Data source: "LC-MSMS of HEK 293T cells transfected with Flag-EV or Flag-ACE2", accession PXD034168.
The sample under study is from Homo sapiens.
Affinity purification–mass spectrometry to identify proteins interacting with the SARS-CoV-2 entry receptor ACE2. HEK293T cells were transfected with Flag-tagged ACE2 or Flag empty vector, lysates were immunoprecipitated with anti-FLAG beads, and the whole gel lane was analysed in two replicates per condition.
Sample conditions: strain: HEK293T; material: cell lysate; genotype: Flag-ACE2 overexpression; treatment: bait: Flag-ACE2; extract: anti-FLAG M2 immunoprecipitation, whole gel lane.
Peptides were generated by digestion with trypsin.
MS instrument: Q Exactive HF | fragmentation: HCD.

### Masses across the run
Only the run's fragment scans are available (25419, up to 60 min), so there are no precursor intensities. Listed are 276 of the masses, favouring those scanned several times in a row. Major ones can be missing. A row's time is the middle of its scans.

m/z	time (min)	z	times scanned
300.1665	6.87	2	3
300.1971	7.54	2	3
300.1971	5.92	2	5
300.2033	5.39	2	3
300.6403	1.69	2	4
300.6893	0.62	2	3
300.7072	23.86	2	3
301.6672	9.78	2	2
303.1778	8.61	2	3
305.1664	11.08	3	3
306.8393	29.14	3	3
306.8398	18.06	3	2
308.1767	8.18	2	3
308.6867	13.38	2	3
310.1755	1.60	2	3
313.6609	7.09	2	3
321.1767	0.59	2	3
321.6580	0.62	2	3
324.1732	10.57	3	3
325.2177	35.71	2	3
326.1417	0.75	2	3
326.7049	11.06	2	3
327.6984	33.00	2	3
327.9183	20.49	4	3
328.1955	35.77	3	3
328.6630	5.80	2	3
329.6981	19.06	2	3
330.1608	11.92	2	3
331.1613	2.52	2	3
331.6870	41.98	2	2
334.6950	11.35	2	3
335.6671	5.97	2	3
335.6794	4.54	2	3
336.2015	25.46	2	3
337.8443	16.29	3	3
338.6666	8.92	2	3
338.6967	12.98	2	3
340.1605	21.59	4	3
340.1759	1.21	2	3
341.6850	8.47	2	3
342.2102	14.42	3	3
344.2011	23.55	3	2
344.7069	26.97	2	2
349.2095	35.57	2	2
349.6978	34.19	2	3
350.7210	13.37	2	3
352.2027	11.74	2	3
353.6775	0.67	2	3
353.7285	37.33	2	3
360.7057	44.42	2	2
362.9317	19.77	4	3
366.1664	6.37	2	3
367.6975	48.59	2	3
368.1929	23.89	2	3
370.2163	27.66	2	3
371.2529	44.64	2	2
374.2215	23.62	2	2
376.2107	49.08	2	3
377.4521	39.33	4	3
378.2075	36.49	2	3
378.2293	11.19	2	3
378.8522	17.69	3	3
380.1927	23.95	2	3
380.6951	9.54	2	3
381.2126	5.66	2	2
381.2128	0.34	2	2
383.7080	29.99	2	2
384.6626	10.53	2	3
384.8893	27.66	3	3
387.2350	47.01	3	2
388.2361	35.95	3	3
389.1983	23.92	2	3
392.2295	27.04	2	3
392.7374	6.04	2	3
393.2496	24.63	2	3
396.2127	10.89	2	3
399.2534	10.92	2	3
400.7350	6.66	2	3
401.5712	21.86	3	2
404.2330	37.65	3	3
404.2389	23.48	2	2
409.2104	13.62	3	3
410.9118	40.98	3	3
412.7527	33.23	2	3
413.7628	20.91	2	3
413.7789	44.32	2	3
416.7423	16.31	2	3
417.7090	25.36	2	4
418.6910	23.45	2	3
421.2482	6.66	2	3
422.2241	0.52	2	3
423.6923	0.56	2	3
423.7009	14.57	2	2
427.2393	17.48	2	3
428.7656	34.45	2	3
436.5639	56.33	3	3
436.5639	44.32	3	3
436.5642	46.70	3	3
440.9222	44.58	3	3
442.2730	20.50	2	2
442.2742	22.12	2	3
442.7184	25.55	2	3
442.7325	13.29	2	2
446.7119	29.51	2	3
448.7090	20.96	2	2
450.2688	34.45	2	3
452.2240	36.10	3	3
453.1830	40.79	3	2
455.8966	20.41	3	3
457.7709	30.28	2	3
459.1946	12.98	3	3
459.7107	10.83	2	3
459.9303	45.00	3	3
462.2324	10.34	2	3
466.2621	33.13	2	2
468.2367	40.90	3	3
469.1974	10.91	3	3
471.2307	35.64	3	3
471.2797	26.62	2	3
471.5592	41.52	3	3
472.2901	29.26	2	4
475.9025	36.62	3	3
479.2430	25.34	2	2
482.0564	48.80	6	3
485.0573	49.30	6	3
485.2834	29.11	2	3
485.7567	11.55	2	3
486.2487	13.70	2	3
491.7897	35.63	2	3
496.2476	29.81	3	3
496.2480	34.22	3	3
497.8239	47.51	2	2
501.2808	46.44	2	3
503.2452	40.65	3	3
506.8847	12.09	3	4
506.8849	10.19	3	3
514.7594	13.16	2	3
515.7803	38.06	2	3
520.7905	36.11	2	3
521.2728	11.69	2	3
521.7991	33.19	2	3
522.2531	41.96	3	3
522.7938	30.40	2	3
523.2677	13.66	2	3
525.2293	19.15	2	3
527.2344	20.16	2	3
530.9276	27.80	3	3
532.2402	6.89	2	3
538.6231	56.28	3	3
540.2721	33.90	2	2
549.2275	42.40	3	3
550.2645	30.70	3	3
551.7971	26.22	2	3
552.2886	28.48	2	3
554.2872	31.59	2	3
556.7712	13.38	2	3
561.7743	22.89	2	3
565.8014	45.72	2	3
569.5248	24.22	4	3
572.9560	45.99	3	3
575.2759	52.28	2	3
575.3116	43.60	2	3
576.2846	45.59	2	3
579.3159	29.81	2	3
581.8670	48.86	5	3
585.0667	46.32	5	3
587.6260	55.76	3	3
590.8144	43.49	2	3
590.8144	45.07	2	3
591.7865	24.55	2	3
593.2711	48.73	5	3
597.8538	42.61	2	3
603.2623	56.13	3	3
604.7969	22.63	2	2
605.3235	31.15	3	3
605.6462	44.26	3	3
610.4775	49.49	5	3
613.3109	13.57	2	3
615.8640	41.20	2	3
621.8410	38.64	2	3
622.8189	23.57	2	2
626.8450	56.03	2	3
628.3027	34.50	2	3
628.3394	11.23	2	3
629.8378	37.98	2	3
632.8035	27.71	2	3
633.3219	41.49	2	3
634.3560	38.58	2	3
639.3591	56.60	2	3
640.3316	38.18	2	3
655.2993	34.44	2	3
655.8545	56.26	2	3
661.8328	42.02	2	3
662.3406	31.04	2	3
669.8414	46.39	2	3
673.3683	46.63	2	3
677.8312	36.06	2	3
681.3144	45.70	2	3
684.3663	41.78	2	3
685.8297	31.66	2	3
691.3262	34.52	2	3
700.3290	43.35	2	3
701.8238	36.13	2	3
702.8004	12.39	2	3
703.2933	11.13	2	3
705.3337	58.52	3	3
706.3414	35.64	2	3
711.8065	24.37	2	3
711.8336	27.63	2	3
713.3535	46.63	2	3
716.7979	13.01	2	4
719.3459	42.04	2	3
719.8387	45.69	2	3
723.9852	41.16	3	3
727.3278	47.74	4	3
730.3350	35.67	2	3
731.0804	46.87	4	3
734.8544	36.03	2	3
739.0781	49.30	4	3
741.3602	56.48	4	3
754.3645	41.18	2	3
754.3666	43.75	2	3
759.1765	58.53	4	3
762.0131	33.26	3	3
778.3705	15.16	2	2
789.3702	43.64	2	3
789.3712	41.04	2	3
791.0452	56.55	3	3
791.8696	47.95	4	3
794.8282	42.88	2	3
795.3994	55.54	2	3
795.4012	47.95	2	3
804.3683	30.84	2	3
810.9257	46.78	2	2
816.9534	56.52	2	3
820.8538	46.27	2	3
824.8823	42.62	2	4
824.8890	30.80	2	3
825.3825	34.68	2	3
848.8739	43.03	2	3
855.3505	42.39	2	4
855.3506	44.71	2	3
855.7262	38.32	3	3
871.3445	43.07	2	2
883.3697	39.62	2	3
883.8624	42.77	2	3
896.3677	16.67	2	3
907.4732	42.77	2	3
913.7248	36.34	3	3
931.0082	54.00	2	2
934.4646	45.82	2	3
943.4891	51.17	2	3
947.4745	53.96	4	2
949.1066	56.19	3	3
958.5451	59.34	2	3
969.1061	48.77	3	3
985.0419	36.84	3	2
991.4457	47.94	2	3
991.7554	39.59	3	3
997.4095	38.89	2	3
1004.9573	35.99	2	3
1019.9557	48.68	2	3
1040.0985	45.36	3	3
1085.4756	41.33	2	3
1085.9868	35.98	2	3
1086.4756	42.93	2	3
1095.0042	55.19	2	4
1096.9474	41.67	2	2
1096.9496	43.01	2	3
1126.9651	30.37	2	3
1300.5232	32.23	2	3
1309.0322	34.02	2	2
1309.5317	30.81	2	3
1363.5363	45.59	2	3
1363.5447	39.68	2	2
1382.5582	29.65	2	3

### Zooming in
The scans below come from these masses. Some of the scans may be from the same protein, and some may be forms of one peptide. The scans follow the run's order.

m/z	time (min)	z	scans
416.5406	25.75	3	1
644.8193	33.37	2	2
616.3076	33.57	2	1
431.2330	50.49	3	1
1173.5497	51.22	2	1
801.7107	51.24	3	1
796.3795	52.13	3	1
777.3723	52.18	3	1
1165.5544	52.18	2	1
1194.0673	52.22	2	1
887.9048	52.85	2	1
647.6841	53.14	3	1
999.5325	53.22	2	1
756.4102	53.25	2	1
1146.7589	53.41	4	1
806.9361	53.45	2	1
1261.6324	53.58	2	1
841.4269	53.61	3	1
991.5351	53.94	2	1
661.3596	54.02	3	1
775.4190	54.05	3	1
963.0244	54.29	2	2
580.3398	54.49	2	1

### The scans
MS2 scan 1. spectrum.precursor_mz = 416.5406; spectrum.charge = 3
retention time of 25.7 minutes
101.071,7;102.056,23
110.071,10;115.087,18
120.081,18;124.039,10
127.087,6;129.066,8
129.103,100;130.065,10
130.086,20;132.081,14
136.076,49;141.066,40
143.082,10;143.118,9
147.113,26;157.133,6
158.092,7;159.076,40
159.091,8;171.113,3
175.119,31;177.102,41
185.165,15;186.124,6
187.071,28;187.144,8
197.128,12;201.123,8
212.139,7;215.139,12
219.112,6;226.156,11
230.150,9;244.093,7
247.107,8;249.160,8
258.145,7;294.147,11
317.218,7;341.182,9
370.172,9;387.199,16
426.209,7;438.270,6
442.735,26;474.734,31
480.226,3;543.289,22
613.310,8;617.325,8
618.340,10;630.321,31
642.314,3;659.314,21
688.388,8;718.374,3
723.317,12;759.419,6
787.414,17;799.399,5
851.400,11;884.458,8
Annotation:
- 147.113: y1 +K
- 294.147: y2 +M[Oxidation]
- 480.226: y3 +W
- 723.317: y5 +DQ
- 851.400: y6 +K
- 426.209: y6(2+)
- 474.734: y7(2+) +P
- 187.071: b2 +GE
- 129.103: y1-H2O
- 130.086: y1-NH3
- 230.150: y2-CH4SO
- 659.314: y5-CH4SO
- 787.414: y6-CH4SO
- 884.458: y7-CH4SO
- 442.735: y7-CH4SO(2+)
- 159.076: a2
- 341.182: PKD internal
- 101.071: imm. Q
- 102.056: imm. E
- 159.091: imm. W
Sequences that fit:
1. GEIPKDQWM[Oxidation]K [0.99]
Protein: Angiotensin-converting enzyme 2 (ACE2, Q9BYF1)

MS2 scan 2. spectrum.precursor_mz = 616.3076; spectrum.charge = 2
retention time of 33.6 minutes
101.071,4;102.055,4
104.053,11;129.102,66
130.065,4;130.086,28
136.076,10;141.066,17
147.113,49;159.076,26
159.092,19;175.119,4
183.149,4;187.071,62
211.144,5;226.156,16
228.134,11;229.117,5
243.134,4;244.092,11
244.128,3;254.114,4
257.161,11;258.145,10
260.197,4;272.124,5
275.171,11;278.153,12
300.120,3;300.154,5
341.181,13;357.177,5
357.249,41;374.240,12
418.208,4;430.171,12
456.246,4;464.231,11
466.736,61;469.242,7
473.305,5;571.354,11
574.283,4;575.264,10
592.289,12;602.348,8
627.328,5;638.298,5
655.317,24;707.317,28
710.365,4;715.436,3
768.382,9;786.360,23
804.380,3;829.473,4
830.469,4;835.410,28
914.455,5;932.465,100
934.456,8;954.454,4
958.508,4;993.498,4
Compared with scan 1, the neutral mass is about 16.00 Da lighter. Recurring here: that scan's b2 and y1. Shifted by that mass, divided by the ion's charge: scan 1's y2 to 278.153, y3 to 464.231, y5 to 707.317, y6 to 835.410, y6(2+) to 418.208.
Annotation:
- 147.113: y1 +K
- 278.153: y2 +M
- 464.231: y3 +W
- 592.289: y4 +Q
- 707.317: y5 +D
- 835.410: y6 +K
- 418.208: y6(2+)
- 932.465: y7 +P
- 466.736: y7(2+)
- 187.071: b2 +GE
- 300.154: b3 +I
- 768.382: b7
- 954.454: b8 +W
- 129.102: y1-H2O
- 130.086: y1-NH3
- 574.283: y4-H2O
- 575.264: y4-NH3
- 914.455: y7-H2O
- 159.076: a2
- 183.149: IP-CO internal
- 211.144: IP internal
- 226.156: PK internal
- 243.134: EI internal
- 244.092: DQ internal
- 244.128: KD internal
- 341.181: PKD internal
- 430.171: DQW internal
- 469.242: PKDQ internal
- 655.317: PKDQW internal
- 786.360: PKDQWM internal
- 101.071: imm. Q
- 102.055: imm. E
- 104.053: imm. M
- 159.092: imm. W
Sequences that fit:
1. GEIPKDQWMK [0.99]
Protein: Angiotensin-converting enzyme 2 (ACE2, Q9BYF1)

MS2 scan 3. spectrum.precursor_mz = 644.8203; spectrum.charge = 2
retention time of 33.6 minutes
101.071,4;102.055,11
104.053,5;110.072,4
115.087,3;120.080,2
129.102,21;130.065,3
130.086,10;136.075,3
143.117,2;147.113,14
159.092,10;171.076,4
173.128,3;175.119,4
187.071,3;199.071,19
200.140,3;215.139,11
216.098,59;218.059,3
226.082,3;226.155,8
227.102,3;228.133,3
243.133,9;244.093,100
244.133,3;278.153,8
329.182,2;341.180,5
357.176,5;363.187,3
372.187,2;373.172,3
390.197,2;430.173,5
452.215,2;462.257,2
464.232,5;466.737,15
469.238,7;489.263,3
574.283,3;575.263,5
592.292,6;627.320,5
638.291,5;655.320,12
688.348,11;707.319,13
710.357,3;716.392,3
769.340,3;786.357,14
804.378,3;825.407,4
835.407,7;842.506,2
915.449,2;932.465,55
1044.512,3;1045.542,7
Relative to scan 2, the neutral mass is about 57.03 Da heavier. Recurring here: that scan's y1, y2, y3, y4, y5, y6, y7 and y7(2+). Shifted by that mass: that scan's b2 to 244.093, b3 to 357.176, b7 to 825.407.
Annotation:
- 147.113: y1 +K
- 278.153: y2 +M
- 464.232: y3 +W
- 592.292: y4 +Q
- 707.319: y5 +D
- 835.407: y6 +K
- 932.465: y7 +P
- 466.737: y7(2+)
- 1045.542: y8 +I
- 244.093: b2 +[Carbamidomethyl]-GE
- 357.176: b3 +I
- 825.407: b7
- 129.102: y1-H2O
- 130.086: y1-NH3
- 574.283: y4-H2O
- 575.263: y4-NH3
- 226.082: b2-H2O
- 216.098: a2
- 329.182: a3
- 215.139: EI-CO internal
- 226.155: PK internal
- 243.133: EI internal
- 341.180: PKD internal
- 372.187: KDQ internal
- 430.173: DQW internal
- 469.238: PKDQ internal
- 655.320: PKDQW internal
- 786.357: PKDQWM internal
- 101.071: imm. Q
- 102.055: imm. E
- 104.053: imm. M
- 159.092: imm. W
Sequences that fit:
1. [Carbamidomethyl]-GEIPKDQWMK [0.50]
2. GE[Carbamidomethyl]IPKDQWMK [0.20]
3. something unlisted [0.30]
Protein: Angiotensin-converting enzyme 2 (ACE2, Q9BYF1), if the peptide is right

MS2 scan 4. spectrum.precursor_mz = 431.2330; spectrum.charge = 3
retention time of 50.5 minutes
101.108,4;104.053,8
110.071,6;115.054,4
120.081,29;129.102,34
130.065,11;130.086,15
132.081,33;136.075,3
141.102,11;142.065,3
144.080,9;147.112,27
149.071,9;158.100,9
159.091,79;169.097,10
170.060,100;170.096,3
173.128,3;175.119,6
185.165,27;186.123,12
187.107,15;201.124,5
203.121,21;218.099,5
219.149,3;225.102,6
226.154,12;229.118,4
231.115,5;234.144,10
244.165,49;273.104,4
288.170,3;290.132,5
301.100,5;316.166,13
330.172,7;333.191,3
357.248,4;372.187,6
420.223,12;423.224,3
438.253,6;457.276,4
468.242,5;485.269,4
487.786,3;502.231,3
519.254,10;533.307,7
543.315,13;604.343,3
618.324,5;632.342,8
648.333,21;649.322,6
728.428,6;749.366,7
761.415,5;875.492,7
Annotation:
- 147.112: y1 +K
- 244.165: y2 +P
- 357.248: y3 +I
- 543.315: y5 +GE
- 728.428: y6 +K[Carbamidomethyl]
- 875.492: y7 +F
- 438.253: y7(2+)
- 487.786: y8(2+) +V
- 129.102: y1-H2O
- 130.086: y1-NH3
- 226.154: y2-H2O
- 290.132: a2
- 372.187: K[Carbamidomethyl]GE internal
- 485.269: K[Carbamidomethyl]GEI internal
- 519.254: FK[Carbamidomethyl]GE internal
- 101.108: imm. K
- 104.053: imm. M
- 120.081: imm. F
- 159.091: imm. W
Sequences that fit:
1. WMVFK[Carbamidomethyl]GEIPK [0.70]
2. something unlisted [0.30]
Protein: Angiotensin-converting enzyme 2 (ACE2, Q9BYF1), if the peptide is right

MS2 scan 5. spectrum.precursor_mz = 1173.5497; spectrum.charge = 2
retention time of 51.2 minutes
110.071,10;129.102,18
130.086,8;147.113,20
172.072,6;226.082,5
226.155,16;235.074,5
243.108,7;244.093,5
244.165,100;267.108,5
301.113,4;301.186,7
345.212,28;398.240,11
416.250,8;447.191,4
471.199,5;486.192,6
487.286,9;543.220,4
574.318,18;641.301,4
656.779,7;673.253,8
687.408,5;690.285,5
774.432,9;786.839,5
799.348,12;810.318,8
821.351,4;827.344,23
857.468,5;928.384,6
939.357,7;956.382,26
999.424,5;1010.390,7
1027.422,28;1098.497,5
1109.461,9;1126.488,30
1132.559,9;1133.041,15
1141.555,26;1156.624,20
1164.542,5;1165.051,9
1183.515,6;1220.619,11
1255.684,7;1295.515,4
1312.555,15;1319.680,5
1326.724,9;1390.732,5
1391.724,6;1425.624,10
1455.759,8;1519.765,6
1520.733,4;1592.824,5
Annotation:
- 147.113: y1 +K
- 244.165: y2 +P
- 345.212: y3 +T
- 416.250: y4 +A
- 487.286: y5 +A
- 574.318: y6 +S
- 687.408: y7 +L
- 774.432: y8 +S
- 1220.619: y12
- 1319.680: y13 +V
- 1390.732: y14 +A
- 1519.765: y15 +E
- 172.072: b2 +NG
- 243.108: b3 +A
- 486.192: b5 +NE
- 543.220: b6 +G
- 690.285: b7 +F
- 827.344: b8 +H
- 956.382: b9 +E
- 1027.422: b10 +A
- 1126.488: b11 +V
- 1183.515: b12 +G
- 1312.555: b13 +E
- 656.779: b13(2+)
- 1425.624: b14 +I
- 786.839: b15(2+) +M[Oxidation]
- 129.102: y1-H2O
- 130.086: y1-NH3
- 226.155: y2-H2O
- 398.240: y4-H2O
- 857.468: y9-CH4SO
- 1156.624: y12-CH4SO
- 1255.684: y13-CH4SO
- 1326.724: y14-CH4SO
- 1455.759: y15-CH4SO
- 1592.824: y16-CH4SO
- 226.082: b3-NH3
- 673.253: b7-NH3
- 810.318: b8-NH3
- 939.357: b9-NH3
- 1010.390: b10-NH3
- 1109.461: b11-NH3
- 1295.515: b13-NH3
- 821.351: b16-H2O(2+)
- 799.348: a8
- 928.384: a9
- 999.424: a10
- 1098.497: a11
- 1141.555: p-CH4SO(2+)
- 1164.542: p-H2O(2+)
- 1165.051: p-NH3(2+)
- 235.074: M[Oxidation]S internal
- 244.093: NE internal
- 267.108: HE internal
- 301.113: NEG internal
- 447.191: GEIM[Oxidation] internal
- 471.199: EGFH internal
- 110.071: imm. H
- 1391.724: y14+i
Sequences that fit:
1. NGANEGFHEAVGEIM[Oxidation]SLSAATPK [0.99]
Protein: Angiotensin-converting enzyme 2 (ACE2, Q9BYF1)

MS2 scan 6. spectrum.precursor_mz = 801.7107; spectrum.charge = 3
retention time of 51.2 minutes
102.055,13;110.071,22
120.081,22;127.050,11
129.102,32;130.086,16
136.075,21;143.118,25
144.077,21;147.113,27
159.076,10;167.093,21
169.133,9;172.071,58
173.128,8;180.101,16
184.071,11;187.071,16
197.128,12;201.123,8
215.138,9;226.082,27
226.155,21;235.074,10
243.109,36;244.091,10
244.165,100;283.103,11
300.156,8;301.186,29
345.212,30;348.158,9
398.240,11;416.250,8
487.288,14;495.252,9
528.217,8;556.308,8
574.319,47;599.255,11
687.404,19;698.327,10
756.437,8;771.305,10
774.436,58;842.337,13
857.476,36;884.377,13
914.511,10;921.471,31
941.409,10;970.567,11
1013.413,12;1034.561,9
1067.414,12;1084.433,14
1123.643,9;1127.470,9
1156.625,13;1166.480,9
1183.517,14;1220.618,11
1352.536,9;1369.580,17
Annotation:
- 147.113: y1 +K
- 244.165: y2 +P
- 345.212: y3 +T
- 416.250: y4 +A
- 487.288: y5 +A
- 574.319: y6 +S
- 687.404: y7 +L
- 774.436: y8 +S
- 921.471: y9 +M[Oxidation]
- 1034.561: y10 +I
- 1220.618: y12 +GE
- 172.071: b2 +NG
- 243.109: b3 +A
- 1013.413: b9
- 1084.433: b10 +A
- 1183.517: b11 +V
- 1369.580: b13 +GE
- 129.102: y1-H2O
- 130.086: y1-NH3
- 226.155: y2-H2O
- 398.240: y4-H2O
- 556.308: y6-H2O
- 857.476: y9-CH4SO
- 1156.625: y12-CH4SO
- 226.082: b3-NH3
- 1067.414: b10-NH3
- 1166.480: b11-NH3
- 1352.536: b13-NH3
- 144.077: a2
- 159.076: SA internal
- 173.128: SL-CO internal
- 187.071: EG internal
- 201.123: SL internal
- 235.074: M[Oxidation]S internal
- 244.091: NE internal
- 300.156: EAV internal
- 348.158: IM[Oxidation]S internal
- 528.217: EGFH[Carbamidomethyl] internal
- 102.055: imm. E
- 110.071: imm. H
- 120.081: imm. F
Sequences that fit:
1. NGANEGFH[Carbamidomethyl]EAVGEIM[Oxidation]SLSAATPK [0.45]
2. NGANE[Carbamidomethyl]GFHEAVGEIM[Oxidation]SLSAATPK [0.20]
3. NGANEGFHE[Carbamidomethyl]AVGEIM[Oxidation]SLSAATPK [0.05]
4. something unlisted [0.30]
Protein: Angiotensin-converting enzyme 2 (ACE2, Q9BYF1), if the peptide is right

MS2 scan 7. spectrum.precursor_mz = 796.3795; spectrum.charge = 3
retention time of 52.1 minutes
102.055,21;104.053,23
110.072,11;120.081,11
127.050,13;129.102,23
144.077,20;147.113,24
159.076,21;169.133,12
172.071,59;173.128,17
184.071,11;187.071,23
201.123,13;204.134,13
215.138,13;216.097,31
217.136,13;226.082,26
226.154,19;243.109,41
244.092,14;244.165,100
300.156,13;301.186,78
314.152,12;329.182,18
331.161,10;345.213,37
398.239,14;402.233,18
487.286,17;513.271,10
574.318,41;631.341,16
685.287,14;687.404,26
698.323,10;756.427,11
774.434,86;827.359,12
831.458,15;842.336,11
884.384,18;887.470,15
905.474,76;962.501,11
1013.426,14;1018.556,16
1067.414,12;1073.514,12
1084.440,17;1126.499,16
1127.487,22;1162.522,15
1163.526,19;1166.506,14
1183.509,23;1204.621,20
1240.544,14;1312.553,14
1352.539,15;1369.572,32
Annotation:
- 147.113: y1 +K
- 244.165: y2 +P
- 345.213: y3 +T
- 487.286: y5 +AA
- 574.318: y6 +S
- 687.404: y7 +L
- 774.434: y8 +S
- 905.474: y9 +M
- 1018.556: y10 +I
- 1204.621: y12 +GE
- 172.071: b2 +NG
- 243.109: b3 +A
- 1084.440: b10
- 1183.509: b11 +V
- 1369.572: b13 +GE
- 685.287: b13(2+)
- 129.102: y1-H2O
- 226.154: y2-H2O
- 398.239: y4-H2O
- 756.427: y8-H2O
- 887.470: y9-H2O
- 226.082: b3-NH3
- 1067.414: b10-NH3
- 1352.539: b13-NH3
- 144.077: a2
- 159.076: SA internal
- 173.128: SL-CO internal
- 187.071: EG internal
- 201.123: SL internal
- 216.097: NE-CO internal
- 244.092: NE internal
- 300.156: EAV internal
- 331.161: SAAT internal
- 102.055: imm. E
- 104.053: imm. M
- 110.072: imm. H
- 120.081: imm. F
Sequences that fit:
1. NGANEGFH[Carbamidomethyl]EAVGEIMSLSAATPK [0.40]
2. NGANEGFHE[Carbamidomethyl]AVGEIMSLSAATPK [0.15]
3. NGANE[Carbamidomethyl]GFHEAVGEIMSLSAATPK [0.15]
4. something unlisted [0.30]
Protein: Angiotensin-converting enzyme 2 (ACE2, Q9BYF1), if the peptide is right

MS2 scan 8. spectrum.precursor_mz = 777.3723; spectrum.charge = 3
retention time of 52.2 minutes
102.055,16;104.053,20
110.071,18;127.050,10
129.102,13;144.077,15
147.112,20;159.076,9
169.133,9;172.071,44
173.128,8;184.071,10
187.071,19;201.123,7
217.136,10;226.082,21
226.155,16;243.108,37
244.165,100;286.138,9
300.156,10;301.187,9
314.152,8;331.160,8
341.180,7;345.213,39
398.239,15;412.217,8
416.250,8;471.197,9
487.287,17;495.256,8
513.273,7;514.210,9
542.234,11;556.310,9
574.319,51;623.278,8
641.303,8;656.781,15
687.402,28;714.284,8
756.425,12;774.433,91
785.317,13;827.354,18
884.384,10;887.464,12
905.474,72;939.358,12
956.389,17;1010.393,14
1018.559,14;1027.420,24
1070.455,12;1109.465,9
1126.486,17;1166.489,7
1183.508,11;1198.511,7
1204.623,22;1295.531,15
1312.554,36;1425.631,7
Against scan 5, the neutral mass is about 15.99 Da lighter. Recurring here: scan 5's y1, y2, y3, y4, y5, y6, y7 and y8. Moved by the same mass: that scan's y12 to 1204.623.
Annotation:
- 147.112: y1 +K
- 244.165: y2 +P
- 345.213: y3 +T
- 416.250: y4 +A
- 487.287: y5 +A
- 574.319: y6 +S
- 687.402: y7 +L
- 774.433: y8 +S
- 905.474: y9 +M
- 1018.559: y10 +I
- 1204.623: y12 +GE
- 172.071: b2 +NG
- 243.108: b3 +A
- 956.389: b9
- 1027.420: b10 +A
- 514.210: b10(2+)
- 1126.486: b11 +V
- 1183.508: b12 +G
- 1312.554: b13 +E
- 656.781: b13(2+)
- 1425.631: b14 +I
- 129.102: y1-H2O
- 226.155: y2-H2O
- 398.239: y4-H2O
- 556.310: y6-H2O
- 756.425: y8-H2O
- 887.464: y9-H2O
- 226.082: b3-NH3
- 939.358: b9-NH3
- 1010.393: b10-NH3
- 1109.465: b11-NH3
- 1166.489: b12-NH3
- 1295.531: b13-NH3
- 144.077: a2
- 159.076: SA internal
- 173.128: SL-CO internal
- 187.071: EG internal
- 201.123: SL internal
- 286.138: VGE internal
- 300.156: EAV internal
- 331.160: SAAT internal
- 341.180: AATP internal
- 471.197: EGFH internal
- 102.055: imm. E
- 104.053: imm. M
- 110.071: imm. H
Sequences that fit:
1. NGANEGFHEAVGEIMSLSAATPK [0.99]
Protein: Angiotensin-converting enzyme 2 (ACE2, Q9BYF1)

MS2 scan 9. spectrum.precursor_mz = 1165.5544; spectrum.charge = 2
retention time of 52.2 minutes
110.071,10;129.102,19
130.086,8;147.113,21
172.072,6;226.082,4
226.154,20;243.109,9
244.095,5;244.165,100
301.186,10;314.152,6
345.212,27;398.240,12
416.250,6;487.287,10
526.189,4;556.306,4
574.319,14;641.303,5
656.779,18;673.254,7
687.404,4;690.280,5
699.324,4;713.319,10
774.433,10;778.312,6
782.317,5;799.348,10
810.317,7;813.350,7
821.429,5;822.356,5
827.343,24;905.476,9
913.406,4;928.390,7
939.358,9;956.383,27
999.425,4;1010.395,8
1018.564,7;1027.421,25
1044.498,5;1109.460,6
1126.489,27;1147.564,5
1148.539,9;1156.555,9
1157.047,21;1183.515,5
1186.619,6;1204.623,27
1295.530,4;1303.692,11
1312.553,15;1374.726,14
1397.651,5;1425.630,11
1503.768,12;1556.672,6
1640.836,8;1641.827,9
The same neutral mass as scan 8, in a different charge state and at about the same time. The peaks in common include scan 8's y4, y5, y6, y7, y8, y9, y10 and y12.
Annotation:
- 147.113: y1 +K
- 244.165: y2 +P
- 345.212: y3 +T
- 416.250: y4 +A
- 487.287: y5 +A
- 574.319: y6 +S
- 687.404: y7 +L
- 774.433: y8 +S
- 905.476: y9 +M
- 1018.564: y10 +I
- 1204.623: y12 +GE
- 1303.692: y13 +V
- 1374.726: y14 +A
- 1503.768: y15 +E
- 1640.836: y16 +H
- 1044.498: y20(2+)
- 172.072: b2 +NG
- 243.109: b3 +A
- 690.280: b7
- 827.343: b8 +H
- 956.383: b9 +E
- 1027.421: b10 +A
- 1126.489: b11 +V
- 1183.515: b12 +G
- 1312.553: b13 +E
- 656.779: b13(2+)
- 1425.630: b14 +I
- 713.319: b14(2+)
- 1556.672: b15 +M
- 822.356: b16(2+) +S
- 129.102: y1-H2O
- 130.086: y1-NH3
- 226.154: y2-H2O
- 398.240: y4-H2O
- 556.306: y6-H2O
- 1186.619: y12-H2O
- 226.082: b3-NH3
- 526.189: b6-NH3
- 673.254: b7-NH3
- 810.317: b8-NH3
- 939.358: b9-NH3
- 1010.395: b10-NH3
- 1109.460: b11-NH3
- 1295.530: b13-NH3
- 813.350: b16-H2O(2+)
- 913.406: b18-H2O(2+)
- 799.348: a8
- 928.390: a9
- 999.425: a10
- 1397.651: a14
- 1156.555: p-H2O(2+)
- 1157.047: p-NH3(2+)
- 244.095: NE internal
- 110.071: imm. H
- 1641.827: y16+i
Sequences that fit:
1. NGANEGFHEAVGEIMSLSAATPK [0.99]
Protein: Angiotensin-converting enzyme 2 (ACE2, Q9BYF1)

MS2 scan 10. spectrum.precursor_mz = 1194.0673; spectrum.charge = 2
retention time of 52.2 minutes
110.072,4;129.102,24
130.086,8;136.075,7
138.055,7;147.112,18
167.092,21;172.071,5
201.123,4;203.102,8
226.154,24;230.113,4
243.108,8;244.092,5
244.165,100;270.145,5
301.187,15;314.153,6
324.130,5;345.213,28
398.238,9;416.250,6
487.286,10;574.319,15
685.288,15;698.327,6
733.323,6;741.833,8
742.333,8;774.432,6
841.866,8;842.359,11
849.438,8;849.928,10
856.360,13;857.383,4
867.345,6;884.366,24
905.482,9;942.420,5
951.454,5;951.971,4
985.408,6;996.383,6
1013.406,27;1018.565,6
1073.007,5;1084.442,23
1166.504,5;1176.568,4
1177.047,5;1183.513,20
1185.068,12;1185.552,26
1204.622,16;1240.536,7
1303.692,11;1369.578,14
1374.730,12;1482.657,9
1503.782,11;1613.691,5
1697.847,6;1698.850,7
Against scan 8, this peptide measures about 57.02 Da heavier. Recurring here: scan 8's y3, y4, y5, y6, y8, y9, y10 and y12. Shifted by that mass: that scan's b9 to 1013.406, b10 to 1084.442, b11 to 1183.513, b12 to 1240.536, b13 to 1369.578.
Annotation:
- 147.112: y1 +K
- 244.165: y2 +P
- 345.213: y3 +T
- 416.250: y4 +A
- 487.286: y5 +A
- 574.319: y6 +S
- 774.432: y8 +SL
- 905.482: y9 +M
- 1018.565: y10 +I
- 1204.622: y12 +GE
- 1303.692: y13 +V
- 1374.730: y14 +A
- 1503.782: y15 +E
- 1697.847: y16 +H[Carbamidomethyl]
- 849.438: y16(2+)
- 1073.007: y20(2+)
- 172.071: b2 +NG
- 243.108: b3 +A
- 884.366: b8
- 1013.406: b9 +E
- 1084.442: b10 +A
- 1183.513: b11 +V
- 1240.536: b12 +G
- 1369.578: b13 +E
- 685.288: b13(2+)
- 1482.657: b14 +I
- 741.833: b14(2+)
- 1613.691: b15 +M
- 129.102: y1-H2O
- 130.086: y1-NH3
- 226.154: y2-H2O
- 398.238: y4-H2O
- 867.345: b8-NH3
- 996.383: b9-NH3
- 733.323: b14-NH3(2+)
- 841.866: b16-H2O(2+)
- 842.359: b16-NH3(2+)
- 942.420: b18-NH3(2+)
- 985.408: a9
- 1185.068: p-H2O(2+)
- 1185.552: p-NH3(2+)
- 201.123: SL internal
- 230.113: SAA internal
- 244.092: NE internal
- 270.145: ATP internal
- 324.130: H[Carbamidomethyl]E internal
- 110.072: imm. H
- 742.333: b14(2+)+i
- 1698.850: y16+i
Sequences that fit:
1. NGANEGFH[Carbamidomethyl]EAVGEIMSLSAATPK [0.90]
Protein: Angiotensin-converting enzyme 2 (ACE2, Q9BYF1)

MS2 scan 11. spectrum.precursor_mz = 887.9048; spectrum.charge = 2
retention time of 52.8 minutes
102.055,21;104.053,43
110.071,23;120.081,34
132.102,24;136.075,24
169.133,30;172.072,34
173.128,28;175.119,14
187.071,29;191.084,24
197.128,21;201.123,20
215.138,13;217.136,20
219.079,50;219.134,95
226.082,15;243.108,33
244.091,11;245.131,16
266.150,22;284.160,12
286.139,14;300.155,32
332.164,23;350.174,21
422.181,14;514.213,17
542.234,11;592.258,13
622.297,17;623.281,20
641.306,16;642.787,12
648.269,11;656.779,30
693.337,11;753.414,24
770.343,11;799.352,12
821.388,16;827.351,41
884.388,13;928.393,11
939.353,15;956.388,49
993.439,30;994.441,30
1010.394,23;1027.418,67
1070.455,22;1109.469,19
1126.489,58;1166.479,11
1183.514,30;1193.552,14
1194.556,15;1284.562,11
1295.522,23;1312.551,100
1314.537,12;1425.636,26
Compared with scan 9, the neutral mass is about 555.30 Da lighter. Recurring here: that scan's b3, b9, b10, b11, b12, b13, b13(2+) and b14. Shifted by that mass: that scan's y7 to 132.102 (y1 here), y8 to 219.134 (y2 here), y9 to 350.174 (y3 here).
Annotation:
- 132.102: y1 +L
- 219.134: y2 +S
- 350.174: y3 +M
- 172.072: b2 +NG
- 243.108: b3 +A
- 956.388: b9
- 1027.418: b10 +A
- 514.213: b10(2+)
- 1126.489: b11 +V
- 1183.514: b12 +G
- 592.258: b12(2+)
- 1312.551: b13 +E
- 656.779: b13(2+)
- 1425.636: b14 +I
- 201.123: y2-H2O
- 332.164: y3-H2O
- 226.082: b3-NH3
- 939.353: b9-NH3
- 1010.394: b10-NH3
- 1109.469: b11-NH3
- 1166.479: b12-NH3
- 1295.522: b13-NH3
- 648.269: b13-NH3(2+)
- 928.393: a9
- 1284.562: a13
- 187.071: EG internal
- 191.084: MS-CO internal
- 217.136: IM-CO internal
- 219.079: MS internal
- 244.091: NE internal
- 245.131: IM internal
- 286.139: VGE internal
- 300.155: EAV internal
- 102.055: imm. E
- 104.053: imm. M
- 110.071: imm. H
- 120.081: imm. F
Sequences that fit:
1. NGANEGFHEAVGEIMSL [0.99]
Protein: Angiotensin-converting enzyme 2 (ACE2, Q9BYF1)

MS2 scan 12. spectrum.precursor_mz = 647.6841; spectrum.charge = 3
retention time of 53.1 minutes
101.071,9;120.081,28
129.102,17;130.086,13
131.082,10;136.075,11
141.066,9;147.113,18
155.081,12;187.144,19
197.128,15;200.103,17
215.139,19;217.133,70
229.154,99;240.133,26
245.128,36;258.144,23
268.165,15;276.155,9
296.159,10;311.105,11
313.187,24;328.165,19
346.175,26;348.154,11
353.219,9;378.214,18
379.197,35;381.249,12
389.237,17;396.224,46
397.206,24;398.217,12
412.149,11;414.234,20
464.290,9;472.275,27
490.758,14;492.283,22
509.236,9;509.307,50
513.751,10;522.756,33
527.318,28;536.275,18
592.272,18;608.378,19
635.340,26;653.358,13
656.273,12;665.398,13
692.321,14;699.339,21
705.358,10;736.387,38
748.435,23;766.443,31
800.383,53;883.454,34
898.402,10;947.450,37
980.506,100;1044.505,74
Annotation:
- 147.113: y1 +K
- 276.155: y2 +E
- 389.237: y3 +L
- 536.275: y4 +M[Oxidation]
- 699.339: y5 +Y
- 800.383: y6 +T
- 947.450: y7 +F
- 1044.505: y8 +P
- 522.756: y8(2+)
- 200.103: b2 +QA
- 313.187: b3 +L
- 414.234: b4 +T
- 527.318: b5 +I
- 129.102: y1-H2O
- 130.086: y1-NH3
- 258.144: y2-H2O
- 472.275: y4-CH4SO
- 635.340: y5-CH4SO
- 736.387: y6-CH4SO
- 883.454: y7-CH4SO
- 980.506: y8-CH4SO
- 490.758: y8-CH4SO(2+)
- 513.751: y8-H2O(2+)
- 296.159: b3-NH3
- 396.224: b4-H2O
- 397.206: b4-NH3
- 509.307: b5-H2O
- 608.378: b6-H2O
- 665.398: b7-H2O
- 766.443: b8-H2O
- 101.071: a1
- 187.144: LT-CO internal
- 197.128: LT-H2O internal
- 215.139: LT internal
- 217.133: PF-CO internal
- 245.128: PF internal
- 311.105: YM[Oxidation] internal
- 328.165: PFT-H2O internal
- 346.175: PFT internal
- 509.236: PFTY internal
- 656.273: PFTYM[Oxidation] internal
- 120.081: imm. F
- 136.075: imm. Y
Sequences that fit:
1. QALTIVGTLPFTYM[Oxidation]LEK [0.99]
Protein: Angiotensin-converting enzyme 2 (ACE2, Q9BYF1)

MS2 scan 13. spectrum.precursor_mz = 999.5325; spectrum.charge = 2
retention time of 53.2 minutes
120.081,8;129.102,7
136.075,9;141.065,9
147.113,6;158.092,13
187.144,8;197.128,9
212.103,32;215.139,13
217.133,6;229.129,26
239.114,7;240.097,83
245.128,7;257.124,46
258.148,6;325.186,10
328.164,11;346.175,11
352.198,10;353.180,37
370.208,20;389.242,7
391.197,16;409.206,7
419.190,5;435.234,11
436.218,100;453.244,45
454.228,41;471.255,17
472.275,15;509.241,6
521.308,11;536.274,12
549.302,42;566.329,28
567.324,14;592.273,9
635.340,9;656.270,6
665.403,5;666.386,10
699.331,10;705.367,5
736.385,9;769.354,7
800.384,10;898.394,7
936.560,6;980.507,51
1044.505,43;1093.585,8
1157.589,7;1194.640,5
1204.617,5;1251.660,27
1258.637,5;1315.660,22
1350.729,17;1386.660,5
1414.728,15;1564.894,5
Annotation:
- 147.113: y1 +K
- 389.242: y3 +LE
- 536.274: y4 +M[Oxidation]
- 699.331: y5 +Y
- 800.384: y6 +T
- 1044.505: y8 +PF
- 1157.589: y9 +L
- 1258.637: y10 +T
- 1315.660: y11 +G
- 1414.728: y12 +V
- 257.124: b2 +[Carbamidomethyl]-QA
- 370.208: b3 +L
- 471.255: b4 +T
- 129.102: y1-H2O
- 472.275: y4-CH4SO
- 635.340: y5-CH4SO
- 736.385: y6-CH4SO
- 980.507: y8-CH4SO
- 1093.585: y9-CH4SO
- 1194.640: y10-CH4SO
- 1251.660: y11-CH4SO
- 1350.729: y12-CH4SO
- 239.114: b2-H2O
- 240.097: b2-NH3
- 352.198: b3-H2O
- 353.180: b3-NH3
- 453.244: b4-H2O
- 454.228: b4-NH3
- 566.329: b5-H2O
- 665.403: b6-H2O
- 666.386: b6-NH3
- 158.092: a1
- 229.129: a2
- 187.144: LT-CO internal
- 197.128: LT-H2O internal
- 215.139: LT internal
- 217.133: PF-CO internal
- 245.128: PF internal
- 328.164: PFT-H2O internal
- 346.175: PFT internal
- 509.241: PFTY internal
- 656.270: PFTYM[Oxidation] internal
- 769.354: PFTYM[Oxidation]L internal
- 120.081: imm. F
- 136.075: imm. Y
Sequences that fit:
1. [Carbamidomethyl]-QALTIVGTLPFTYM[Oxidation]LEK [0.25]
2. something unlisted [0.75]
Protein: Angiotensin-converting enzyme 2 (ACE2, Q9BYF1), if the peptide is right

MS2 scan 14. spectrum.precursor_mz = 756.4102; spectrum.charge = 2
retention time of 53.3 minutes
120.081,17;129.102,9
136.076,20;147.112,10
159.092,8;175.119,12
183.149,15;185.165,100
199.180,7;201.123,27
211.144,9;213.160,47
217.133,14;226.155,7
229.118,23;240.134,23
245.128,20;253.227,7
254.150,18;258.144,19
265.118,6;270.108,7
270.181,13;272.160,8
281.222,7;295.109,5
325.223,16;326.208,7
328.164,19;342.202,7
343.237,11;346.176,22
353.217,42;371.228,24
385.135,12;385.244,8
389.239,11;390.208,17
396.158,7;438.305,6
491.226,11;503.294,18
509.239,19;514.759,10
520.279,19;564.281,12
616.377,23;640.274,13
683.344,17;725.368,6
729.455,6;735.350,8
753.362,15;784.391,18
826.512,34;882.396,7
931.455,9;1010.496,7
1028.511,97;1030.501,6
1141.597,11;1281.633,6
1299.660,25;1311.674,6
Annotation:
- 147.112: y1 +K
- 389.239: y3 +LE
- 520.279: y4 +M
- 683.344: y5 +Y
- 784.391: y6 +T
- 931.455: y7 +F
- 1028.511: y8 +P
- 514.759: y8(2+)
- 1141.597: y9 +L
- 1299.660: y11 +GT
- 213.160: b2 +IV
- 270.181: b3 +G
- 371.228: b4 +T
- 129.102: y1-H2O
- 258.144: y2-H2O
- 1010.496: y8-H2O
- 353.217: b4-H2O
- 185.165: a2
- 183.149: LP-CO internal
- 211.144: LP internal
- 217.133: PF-CO internal
- 245.128: PF internal
- 254.150: GTL-H2O internal
- 265.118: TY internal
- 272.160: GTL internal
- 295.109: YM internal
- 328.164: PFT-H2O internal
- 346.176: PFT internal
- 396.158: TYM internal
- 509.239: PFTY internal
- 753.362: PFTYML internal
- 120.081: imm. F
- 136.076: imm. Y
Sequences that fit:
1. IVGTLPFTYMLEK [0.99]
Protein: Angiotensin-converting enzyme 2 (ACE2, Q9BYF1)

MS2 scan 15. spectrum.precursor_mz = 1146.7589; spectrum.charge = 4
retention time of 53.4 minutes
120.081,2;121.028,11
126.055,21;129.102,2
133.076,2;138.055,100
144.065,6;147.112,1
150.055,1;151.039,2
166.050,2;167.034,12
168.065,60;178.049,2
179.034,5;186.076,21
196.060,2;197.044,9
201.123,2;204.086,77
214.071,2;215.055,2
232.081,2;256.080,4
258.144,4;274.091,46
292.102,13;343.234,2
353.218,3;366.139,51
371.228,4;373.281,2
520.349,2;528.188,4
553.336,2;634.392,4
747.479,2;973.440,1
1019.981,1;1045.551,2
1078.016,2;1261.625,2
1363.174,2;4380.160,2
Annotation:
- 147.112: y1 +K
- 373.281: y3 +LL
- 520.349: y4 +F
- 634.392: y5 +N
- 747.479: y6 +I
- 1019.981: y17(2+)
- 201.123: b2 +SI
- 258.144: b3 +G
- 371.228: b4 +L
- 129.102: y1-H2O
- 353.218: b4-H2O
- 553.336: b6-H2O
- 343.234: a4
- 138.055: oxonium HexNAc fragment
- 144.065: oxonium HexNAc fragment
- 168.065: oxonium HexNAc-2H2O
- 186.076: oxonium HexNAc-H2O
- 204.086: oxonium HexNAc
- 366.139: oxonium HexHexNAc
- 528.188: oxonium Hex2HexNAc
- 1261.625: Y0(2+)
- 1363.174: Y1(2+)
- 120.081: imm. F
Sequences that fit:
1. SIGLLSPDFQEDNETEINFLLK with an N-glycan of about 2061 Da, composition not settled, taking the precursor as the M+1 isotope peak [0.90]
Protein: Angiotensin-converting enzyme 2 (ACE2, Q9BYF1)

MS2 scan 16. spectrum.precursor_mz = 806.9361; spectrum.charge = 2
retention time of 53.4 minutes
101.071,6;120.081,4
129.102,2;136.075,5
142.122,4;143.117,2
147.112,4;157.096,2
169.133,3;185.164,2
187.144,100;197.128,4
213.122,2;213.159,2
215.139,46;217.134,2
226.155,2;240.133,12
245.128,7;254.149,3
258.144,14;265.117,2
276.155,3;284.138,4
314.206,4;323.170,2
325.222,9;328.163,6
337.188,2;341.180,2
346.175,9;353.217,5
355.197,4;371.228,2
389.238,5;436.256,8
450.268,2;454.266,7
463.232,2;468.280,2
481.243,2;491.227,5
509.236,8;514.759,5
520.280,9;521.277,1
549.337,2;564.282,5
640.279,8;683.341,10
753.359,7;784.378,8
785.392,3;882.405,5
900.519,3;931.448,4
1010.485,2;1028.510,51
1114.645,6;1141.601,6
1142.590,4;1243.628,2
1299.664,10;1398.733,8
Compared with scan 14, the neutral mass is about 101.05 Da heavier. The peaks in common include that scan's y1, y3, y4, y5, y8, y8(2+), y9 and y11. Moved by the same mass: scan 14's b2 to 314.206 (b3 here), b3 to 371.228 (b4 here).
Annotation:
- 147.112: y1 +K
- 276.155: y2 +E
- 389.238: y3 +L
- 520.280: y4 +M
- 683.341: y5 +Y
- 1028.510: y8 +PFT
- 514.759: y8(2+)
- 1141.601: y9 +L
- 1299.664: y11 +GT
- 1398.733: y12 +V
- 215.139: b2 +TI
- 314.206: b3 +V
- 371.228: b4 +G
- 129.102: y1-H2O
- 258.144: y2-H2O
- 197.128: b2-H2O
- 353.217: b4-H2O
- 454.266: b5-H2O
- 187.144: a2
- 157.096: VG internal
- 185.164: IV-CO internal
- 213.159: IV internal
- 217.134: PF-CO internal
- 245.128: PF internal
- 265.117: TY internal
- 328.163: PFT-H2O internal
- 346.175: PFT internal
- 509.236: PFTY internal
- 640.279: PFTYM internal
- 753.359: PFTYML internal
- 120.081: imm. F
- 136.075: imm. Y
Sequences that fit:
1. TIVGTLPFTYMLEK [0.99]
Protein: Angiotensin-converting enzyme 2 (ACE2, Q9BYF1)

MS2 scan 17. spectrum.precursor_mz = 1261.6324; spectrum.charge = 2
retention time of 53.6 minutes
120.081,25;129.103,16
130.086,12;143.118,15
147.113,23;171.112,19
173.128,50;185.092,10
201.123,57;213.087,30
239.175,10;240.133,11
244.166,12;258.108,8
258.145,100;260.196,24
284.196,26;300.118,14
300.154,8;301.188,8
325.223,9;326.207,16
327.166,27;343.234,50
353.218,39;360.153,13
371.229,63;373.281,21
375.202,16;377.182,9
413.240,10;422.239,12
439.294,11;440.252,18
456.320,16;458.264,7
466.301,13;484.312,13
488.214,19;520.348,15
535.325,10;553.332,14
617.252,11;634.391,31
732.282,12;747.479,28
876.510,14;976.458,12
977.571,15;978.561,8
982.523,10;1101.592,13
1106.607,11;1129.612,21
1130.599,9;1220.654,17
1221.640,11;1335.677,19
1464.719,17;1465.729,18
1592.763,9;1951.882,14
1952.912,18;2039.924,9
Annotation:
- 147.113: y1 +K
- 260.196: y2 +L
- 373.281: y3 +L
- 520.348: y4 +F
- 634.391: y5 +N
- 747.479: y6 +I
- 876.510: y7 +E
- 977.571: y8 +T
- 1106.607: y9 +E
- 1220.654: y10 +N
- 1335.677: y11 +D
- 1464.719: y12 +E
- 976.458: y16(2+)
- 201.123: b2 +SI
- 258.145: b3 +G
- 371.229: b4 +L
- 484.312: b5 +L
- 129.103: y1-H2O
- 130.086: y1-NH3
- 240.133: b3-H2O
- 353.218: b4-H2O
- 466.301: b5-H2O
- 553.332: b6-H2O
- 173.128: a2
- 343.234: a4
- 456.320: a5
- 143.118: IG-CO internal
- 171.112: IG internal
- 185.092: SP internal
- 213.087: PD internal
- 258.108: QE internal
- 284.196: IGL internal
- 300.118: SPD internal
- 360.153: PDF internal
- 375.202: INF internal
- 488.214: PDFQ internal
- 617.252: PDFQE internal
- 732.282: PDFQED internal
- 120.081: imm. F
- 1465.729: y12+i
Sequences that fit:
1. SIGLLSPDFQEDNETEINFLLK [0.99]
Protein: Angiotensin-converting enzyme 2 (ACE2, Q9BYF1)

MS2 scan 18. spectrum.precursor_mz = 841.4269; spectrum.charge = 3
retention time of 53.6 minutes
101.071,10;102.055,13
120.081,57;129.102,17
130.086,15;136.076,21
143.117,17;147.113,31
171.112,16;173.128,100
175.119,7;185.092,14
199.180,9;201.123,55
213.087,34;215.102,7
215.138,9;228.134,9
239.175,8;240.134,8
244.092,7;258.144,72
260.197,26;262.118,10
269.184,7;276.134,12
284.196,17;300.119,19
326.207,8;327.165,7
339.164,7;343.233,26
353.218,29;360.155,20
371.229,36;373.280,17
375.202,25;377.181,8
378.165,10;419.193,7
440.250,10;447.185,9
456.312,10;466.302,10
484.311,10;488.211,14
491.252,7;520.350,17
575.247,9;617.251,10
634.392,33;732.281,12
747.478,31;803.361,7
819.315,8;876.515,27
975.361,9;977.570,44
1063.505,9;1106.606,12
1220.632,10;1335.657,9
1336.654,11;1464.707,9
The same neutral mass as scan 17, at another charge and at about the same time. Shared peaks include scan 17's y3, y4, y5, y6, y7, y8, y9 and y12.
Annotation:
- 147.113: y1 +K
- 260.197: y2 +L
- 373.280: y3 +L
- 520.350: y4 +F
- 634.392: y5 +N
- 747.478: y6 +I
- 876.515: y7 +E
- 977.570: y8 +T
- 1106.606: y9 +E
- 1464.707: y12 +EDN
- 201.123: b2 +SI
- 258.144: b3 +G
- 371.229: b4 +L
- 484.311: b5 +L
- 129.102: y1-H2O
- 130.086: y1-NH3
- 240.134: b3-H2O
- 353.218: b4-H2O
- 466.302: b5-H2O
- 173.128: a2
- 343.233: a4
- 143.117: IG-CO internal
- 171.112: IG internal
- 185.092: SP internal
- 213.087: PD internal
- 228.134: IN internal
- 244.092: NE internal
- 262.118: NF internal
- 276.134: FQ internal
- 284.196: IGL internal
- 300.119: SPD internal
- 360.155: PDF internal
- 375.202: INF internal
- 447.185: SPDF internal
- 488.211: PDFQ internal
- 732.281: PDFQED internal
- 101.071: imm. Q
- 102.055: imm. E
- 120.081: imm. F
Sequences that fit:
1. SIGLLSPDFQEDNETEINFLLK [0.99]
Protein: Angiotensin-converting enzyme 2 (ACE2, Q9BYF1)

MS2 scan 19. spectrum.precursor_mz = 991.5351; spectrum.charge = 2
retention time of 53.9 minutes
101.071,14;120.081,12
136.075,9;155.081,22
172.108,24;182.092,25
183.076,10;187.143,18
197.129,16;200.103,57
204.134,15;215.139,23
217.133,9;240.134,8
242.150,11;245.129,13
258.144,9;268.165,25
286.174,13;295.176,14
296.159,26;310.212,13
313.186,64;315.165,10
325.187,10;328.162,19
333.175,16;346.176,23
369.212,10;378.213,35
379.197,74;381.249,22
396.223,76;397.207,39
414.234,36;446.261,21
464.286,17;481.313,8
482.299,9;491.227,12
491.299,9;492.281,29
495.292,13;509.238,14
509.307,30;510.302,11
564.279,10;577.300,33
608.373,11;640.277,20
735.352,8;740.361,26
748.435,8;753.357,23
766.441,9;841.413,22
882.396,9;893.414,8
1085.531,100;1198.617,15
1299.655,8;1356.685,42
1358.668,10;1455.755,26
Compared with scan 12, this peptide measures about 41.03 Da heavier. The peaks in common include that scan's b2, b3 and b4. Moved by the same mass: scan 12's y4 to 577.300, y5 to 740.361, y6 to 841.413, y8 to 1085.531.
Annotation:
- 204.134: y1 +K[Carbamidomethyl]
- 333.175: y2 +E
- 446.261: y3 +L
- 577.300: y4 +M
- 740.361: y5 +Y
- 841.413: y6 +T
- 1085.531: y8 +PF
- 1198.617: y9 +L
- 1299.655: y10 +T
- 1356.685: y11 +G
- 1455.755: y12 +V
- 200.103: b2 +QA
- 313.186: b3 +L
- 414.234: b4 +T
- 315.165: y2-H2O
- 182.092: b2-H2O
- 183.076: b2-NH3
- 295.176: b3-H2O
- 296.159: b3-NH3
- 396.223: b4-H2O
- 397.207: b4-NH3
- 509.307: b5-H2O
- 608.373: b6-H2O
- 766.441: b8-H2O
- 101.071: a1
- 172.108: a2
- 187.143: LT-CO internal
- 197.129: LT-H2O internal
- 215.139: LT internal
- 217.133: PF-CO internal
- 240.134: VGT-H2O internal
- 245.129: PF internal
- 258.144: VGT internal
- 268.165: ALT-H2O internal
- 286.174: ALT internal
- 346.176: PFT internal
- 369.212: GTLP internal
- 509.238: PFTY internal
- 640.277: PFTYM internal
- 120.081: imm. F
- 136.075: imm. Y
Sequences that fit:
1. QALTIVGTLPFTYMLEK[Carbamidomethyl] [0.55]
2. QALTIVGTLPFTYMLE[Carbamidomethyl]K [0.20]
3. something unlisted [0.25]
Protein: Angiotensin-converting enzyme 2 (ACE2, Q9BYF1), if the peptide is right

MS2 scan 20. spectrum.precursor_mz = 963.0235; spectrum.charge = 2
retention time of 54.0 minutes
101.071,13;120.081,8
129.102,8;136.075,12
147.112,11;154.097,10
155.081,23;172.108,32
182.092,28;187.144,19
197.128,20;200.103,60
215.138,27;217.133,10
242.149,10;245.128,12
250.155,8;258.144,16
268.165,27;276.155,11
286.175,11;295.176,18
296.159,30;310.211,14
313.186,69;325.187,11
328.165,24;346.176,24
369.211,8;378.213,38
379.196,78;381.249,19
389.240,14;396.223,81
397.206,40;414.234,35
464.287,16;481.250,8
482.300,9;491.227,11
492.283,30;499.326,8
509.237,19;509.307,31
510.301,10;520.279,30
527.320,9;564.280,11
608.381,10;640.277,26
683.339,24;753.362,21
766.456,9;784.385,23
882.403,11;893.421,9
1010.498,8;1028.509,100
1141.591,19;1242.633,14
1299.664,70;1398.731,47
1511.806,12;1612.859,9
Relative to scan 12, this peptide measures about 16.00 Da lighter. The peaks in common include scan 12's b2, b3, b4, b5, y1, y2 and y3. Shifted by that mass: scan 12's y4 to 520.279, y5 to 683.339, y6 to 784.385, y8 to 1028.509.
Annotation:
- 147.112: y1 +K
- 276.155: y2 +E
- 389.240: y3 +L
- 520.279: y4 +M
- 683.339: y5 +Y
- 784.385: y6 +T
- 1028.509: y8 +PF
- 1141.591: y9 +L
- 1242.633: y10 +T
- 1299.664: y11 +G
- 1398.731: y12 +V
- 1511.806: y13 +I
- 1612.859: y14 +T
- 200.103: b2 +QA
- 313.186: b3 +L
- 414.234: b4 +T
- 527.320: b5 +I
- 129.102: y1-H2O
- 258.144: y2-H2O
- 1010.498: y8-H2O
- 182.092: b2-H2O
- 295.176: b3-H2O
- 296.159: b3-NH3
- 396.223: b4-H2O
- 397.206: b4-NH3
- 509.307: b5-H2O
- 608.381: b6-H2O
- 101.071: a1
- 172.108: a2
- 499.326: a5
- 187.144: LT-CO internal
- 197.128: LT-H2O internal
- 215.138: LT internal
- 217.133: PF-CO internal
- 245.128: PF internal
- 268.165: ALT-H2O internal
- 286.175: ALT internal
- 328.165: PFT-H2O internal
- 346.176: PFT internal
- 369.211: GTLP internal
- 509.237: PFTY internal
- 640.277: PFTYM internal
- 753.362: PFTYML internal
- 120.081: imm. F
- 136.075: imm. Y
Sequences that fit:
1. QALTIVGTLPFTYMLEK [0.99]
Protein: Angiotensin-converting enzyme 2 (ACE2, Q9BYF1)

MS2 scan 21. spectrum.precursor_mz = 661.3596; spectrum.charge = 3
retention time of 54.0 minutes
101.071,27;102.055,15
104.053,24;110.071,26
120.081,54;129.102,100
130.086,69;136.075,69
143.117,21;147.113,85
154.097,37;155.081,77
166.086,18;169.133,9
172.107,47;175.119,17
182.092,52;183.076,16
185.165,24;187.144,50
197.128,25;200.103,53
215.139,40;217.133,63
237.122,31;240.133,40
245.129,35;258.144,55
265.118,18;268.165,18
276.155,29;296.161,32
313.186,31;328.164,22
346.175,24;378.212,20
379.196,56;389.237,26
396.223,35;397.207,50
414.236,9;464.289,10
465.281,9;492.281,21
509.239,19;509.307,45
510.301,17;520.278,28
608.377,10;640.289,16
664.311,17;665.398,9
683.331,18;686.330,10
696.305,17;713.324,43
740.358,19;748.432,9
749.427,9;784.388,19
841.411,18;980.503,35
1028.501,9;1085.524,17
Annotation:
- 147.113: y1 +K
- 276.155: y2 +E
- 389.237: y3 +L
- 740.358: y5 +YM[Carbamidomethyl]
- 841.411: y6 +T
- 1085.524: y8 +PF
- 200.103: b2 +QA
- 313.186: b3 +L
- 414.236: b4 +T
- 129.102: y1-H2O
- 130.086: y1-NH3
- 258.144: y2-H2O
- 182.092: b2-H2O
- 183.076: b2-NH3
- 296.161: b3-NH3
- 396.223: b4-H2O
- 397.207: b4-NH3
- 509.307: b5-H2O
- 608.377: b6-H2O
- 665.398: b7-H2O
- 101.071: a1
- 172.107: a2
- 187.144: LT-CO internal
- 197.128: LT-H2O internal
- 215.139: LT internal
- 217.133: PF-CO internal
- 237.122: TY-CO internal
- 245.129: PF internal
- 265.118: TY internal
- 328.164: PFT-H2O internal
- 346.175: PFT internal
- 509.239: PFTY internal
- 102.055: imm. E
- 104.053: imm. M
- 120.081: imm. F
- 136.075: imm. Y
Sequences that fit:
1. QALTIVGTLPFTYM[Carbamidomethyl]LEK [0.40]
2. something unlisted [0.60]
Protein: Angiotensin-converting enzyme 2 (ACE2, Q9BYF1), if the peptide is right

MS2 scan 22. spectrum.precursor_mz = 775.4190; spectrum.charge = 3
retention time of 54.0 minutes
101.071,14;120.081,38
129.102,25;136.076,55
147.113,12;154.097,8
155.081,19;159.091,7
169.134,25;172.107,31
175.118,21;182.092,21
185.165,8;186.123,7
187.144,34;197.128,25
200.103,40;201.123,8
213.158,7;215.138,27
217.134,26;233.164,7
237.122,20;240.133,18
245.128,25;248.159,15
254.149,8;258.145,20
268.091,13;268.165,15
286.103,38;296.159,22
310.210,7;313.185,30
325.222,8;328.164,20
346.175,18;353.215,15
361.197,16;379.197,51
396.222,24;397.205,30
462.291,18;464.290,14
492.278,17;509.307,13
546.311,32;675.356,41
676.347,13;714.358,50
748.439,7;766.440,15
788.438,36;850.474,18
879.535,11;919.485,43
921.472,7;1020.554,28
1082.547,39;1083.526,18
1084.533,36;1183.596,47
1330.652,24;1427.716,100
Relative to scan 20, the neutral mass is about 399.20 Da heavier. Recurring here: that scan's b2 and b3. Moved by the same mass: that scan's y1 to 546.311 (y3 here), y2 to 675.356 (y4 here), y3 to 788.438 (y5 here), y4 to 919.485 (y6 here), y5 to 1082.547 (y7 here).
Annotation:
- 175.118: y1 +R
- 361.197: y2 +W
- 546.311: y3 +K[Carbamidomethyl]
- 675.356: y4 +E
- 788.438: y5 +L
- 919.485: y6 +M
- 1082.547: y7 +Y
- 1183.596: y8 +T
- 1330.652: y9 +F
- 1427.716: y10 +P
- 714.358: y10(2+)
- 200.103: b2 +QA
- 313.185: b3 +L
- 182.092: b2-H2O
- 296.159: b3-NH3
- 396.222: b4-H2O
- 397.205: b4-NH3
- 509.307: b5-H2O
- 766.440: b8-H2O
- 879.535: b9-H2O
- 101.071: a1
- 172.107: a2
- 185.165: IV-CO internal
- 187.144: LT-CO internal
- 197.128: LT-H2O internal
- 213.158: IV internal
- 215.138: LT internal
- 217.134: PF-CO internal
- 240.133: VGT-H2O internal
- 245.128: PF internal
- 258.145: VGT internal
- 328.164: PFT-H2O internal
- 346.175: PFT internal
- 120.081: imm. F
- 136.076: imm. Y
- 159.091: imm. W
Sequences that fit:
1. QALTIVGTLPFTYMLEK[Carbamidomethyl]WR [0.85]
2. something unlisted [0.15]
Protein: Angiotensin-converting enzyme 2 (ACE2, Q9BYF1)

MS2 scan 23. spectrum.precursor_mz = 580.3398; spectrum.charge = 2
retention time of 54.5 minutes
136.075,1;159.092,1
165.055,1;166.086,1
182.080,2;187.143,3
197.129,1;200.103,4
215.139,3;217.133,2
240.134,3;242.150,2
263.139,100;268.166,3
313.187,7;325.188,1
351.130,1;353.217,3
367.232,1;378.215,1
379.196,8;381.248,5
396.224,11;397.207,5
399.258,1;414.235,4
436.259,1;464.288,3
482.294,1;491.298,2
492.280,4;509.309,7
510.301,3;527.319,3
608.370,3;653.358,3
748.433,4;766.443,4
Against scan 20, the neutral mass is about 765.37 Da lighter. The peaks in common include scan 20's b2, b3, b4 and b5. Shifted by that mass: that scan's y8 to 263.139 (y2 here).
Annotation:
- 166.086: y1 +F
- 263.139: y2 +P
- 200.103: b2 +QA
- 313.187: b3 +L
- 414.235: b4 +T
- 527.319: b5 +I
- 396.224: b4-H2O
- 397.207: b4-NH3
- 509.309: b5-H2O
- 608.370: b6-H2O
- 766.443: b8-H2O
- 187.143: LT-CO internal
- 197.129: LT-H2O internal
- 215.139: LT internal
- 399.258: ALTI internal
Sequences that fit:
1. QALTIVGTLPF [0.99]
Protein: Angiotensin-converting enzyme 2 (ACE2, Q9BYF1)

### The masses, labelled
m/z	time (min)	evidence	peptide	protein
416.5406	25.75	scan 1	GEIPKDQWM[Oxidation]K	ACE2
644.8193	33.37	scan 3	[Carbamidomethyl]-GEIPKDQWMK (uncertain)	ACE2, if the peptide is right
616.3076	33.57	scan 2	GEIPKDQWMK	ACE2
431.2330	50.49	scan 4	WMVFK[Carbamidomethyl]GEIPK (uncertain)	ACE2, if the peptide is right
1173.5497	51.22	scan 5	NGANEGFHEAVGEIM[Oxidation]SLSAATPK	ACE2
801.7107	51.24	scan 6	NGANEGFH[Carbamidomethyl]EAVGEIM[Oxidation]SLSAATPK (only a guess)	ACE2, if the peptide is right
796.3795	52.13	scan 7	NGANEGFH[Carbamidomethyl]EAVGEIMSLSAATPK (only a guess)	ACE2, if the peptide is right
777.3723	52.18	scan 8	NGANEGFHEAVGEIMSLSAATPK	ACE2
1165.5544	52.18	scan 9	NGANEGFHEAVGEIMSLSAATPK	ACE2
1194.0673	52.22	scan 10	NGANEGFH[Carbamidomethyl]EAVGEIMSLSAATPK	ACE2
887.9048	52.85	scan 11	NGANEGFHEAVGEIMSL	ACE2
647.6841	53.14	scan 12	QALTIVGTLPFTYM[Oxidation]LEK	ACE2
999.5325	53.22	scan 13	[Carbamidomethyl]-QALTIVGTLPFTYM[Oxidation]LEK (only a guess)	ACE2, if the peptide is right
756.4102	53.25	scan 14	IVGTLPFTYMLEK	ACE2
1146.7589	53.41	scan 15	SIGLLSPDFQEDNETEINFLLK with an N-glycan of about 2061 Da, composition not settled, taking the precursor as the M+1 isotope peak	ACE2
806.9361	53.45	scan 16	TIVGTLPFTYMLEK	ACE2
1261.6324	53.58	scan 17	SIGLLSPDFQEDNETEINFLLK	ACE2
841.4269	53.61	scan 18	SIGLLSPDFQEDNETEINFLLK	ACE2
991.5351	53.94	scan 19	QALTIVGTLPFTYMLEK[Carbamidomethyl] (uncertain)	ACE2, if the peptide is right
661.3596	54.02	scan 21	QALTIVGTLPFTYM[Carbamidomethyl]LEK (only a guess)	ACE2, if the peptide is right
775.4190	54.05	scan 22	QALTIVGTLPFTYMLEK[Carbamidomethyl]WR	ACE2
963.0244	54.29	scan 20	QALTIVGTLPFTYMLEK	ACE2
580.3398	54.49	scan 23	QALTIVGTLPF	ACE2

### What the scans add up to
- Scans 1, 2, 5, 8, 9, 10, 11, 12, 14, 15, 16, 17, 18, 20, 22 and 23: 9 peptides of Angiotensin-converting enzyme 2 (ACE2, Q9BYF1). These scans cover residues 394-416, 420-460 and 466-475 of its 805 residues. Scans 3, 4, 6, 7, 13, 19 and 21 may belong here too.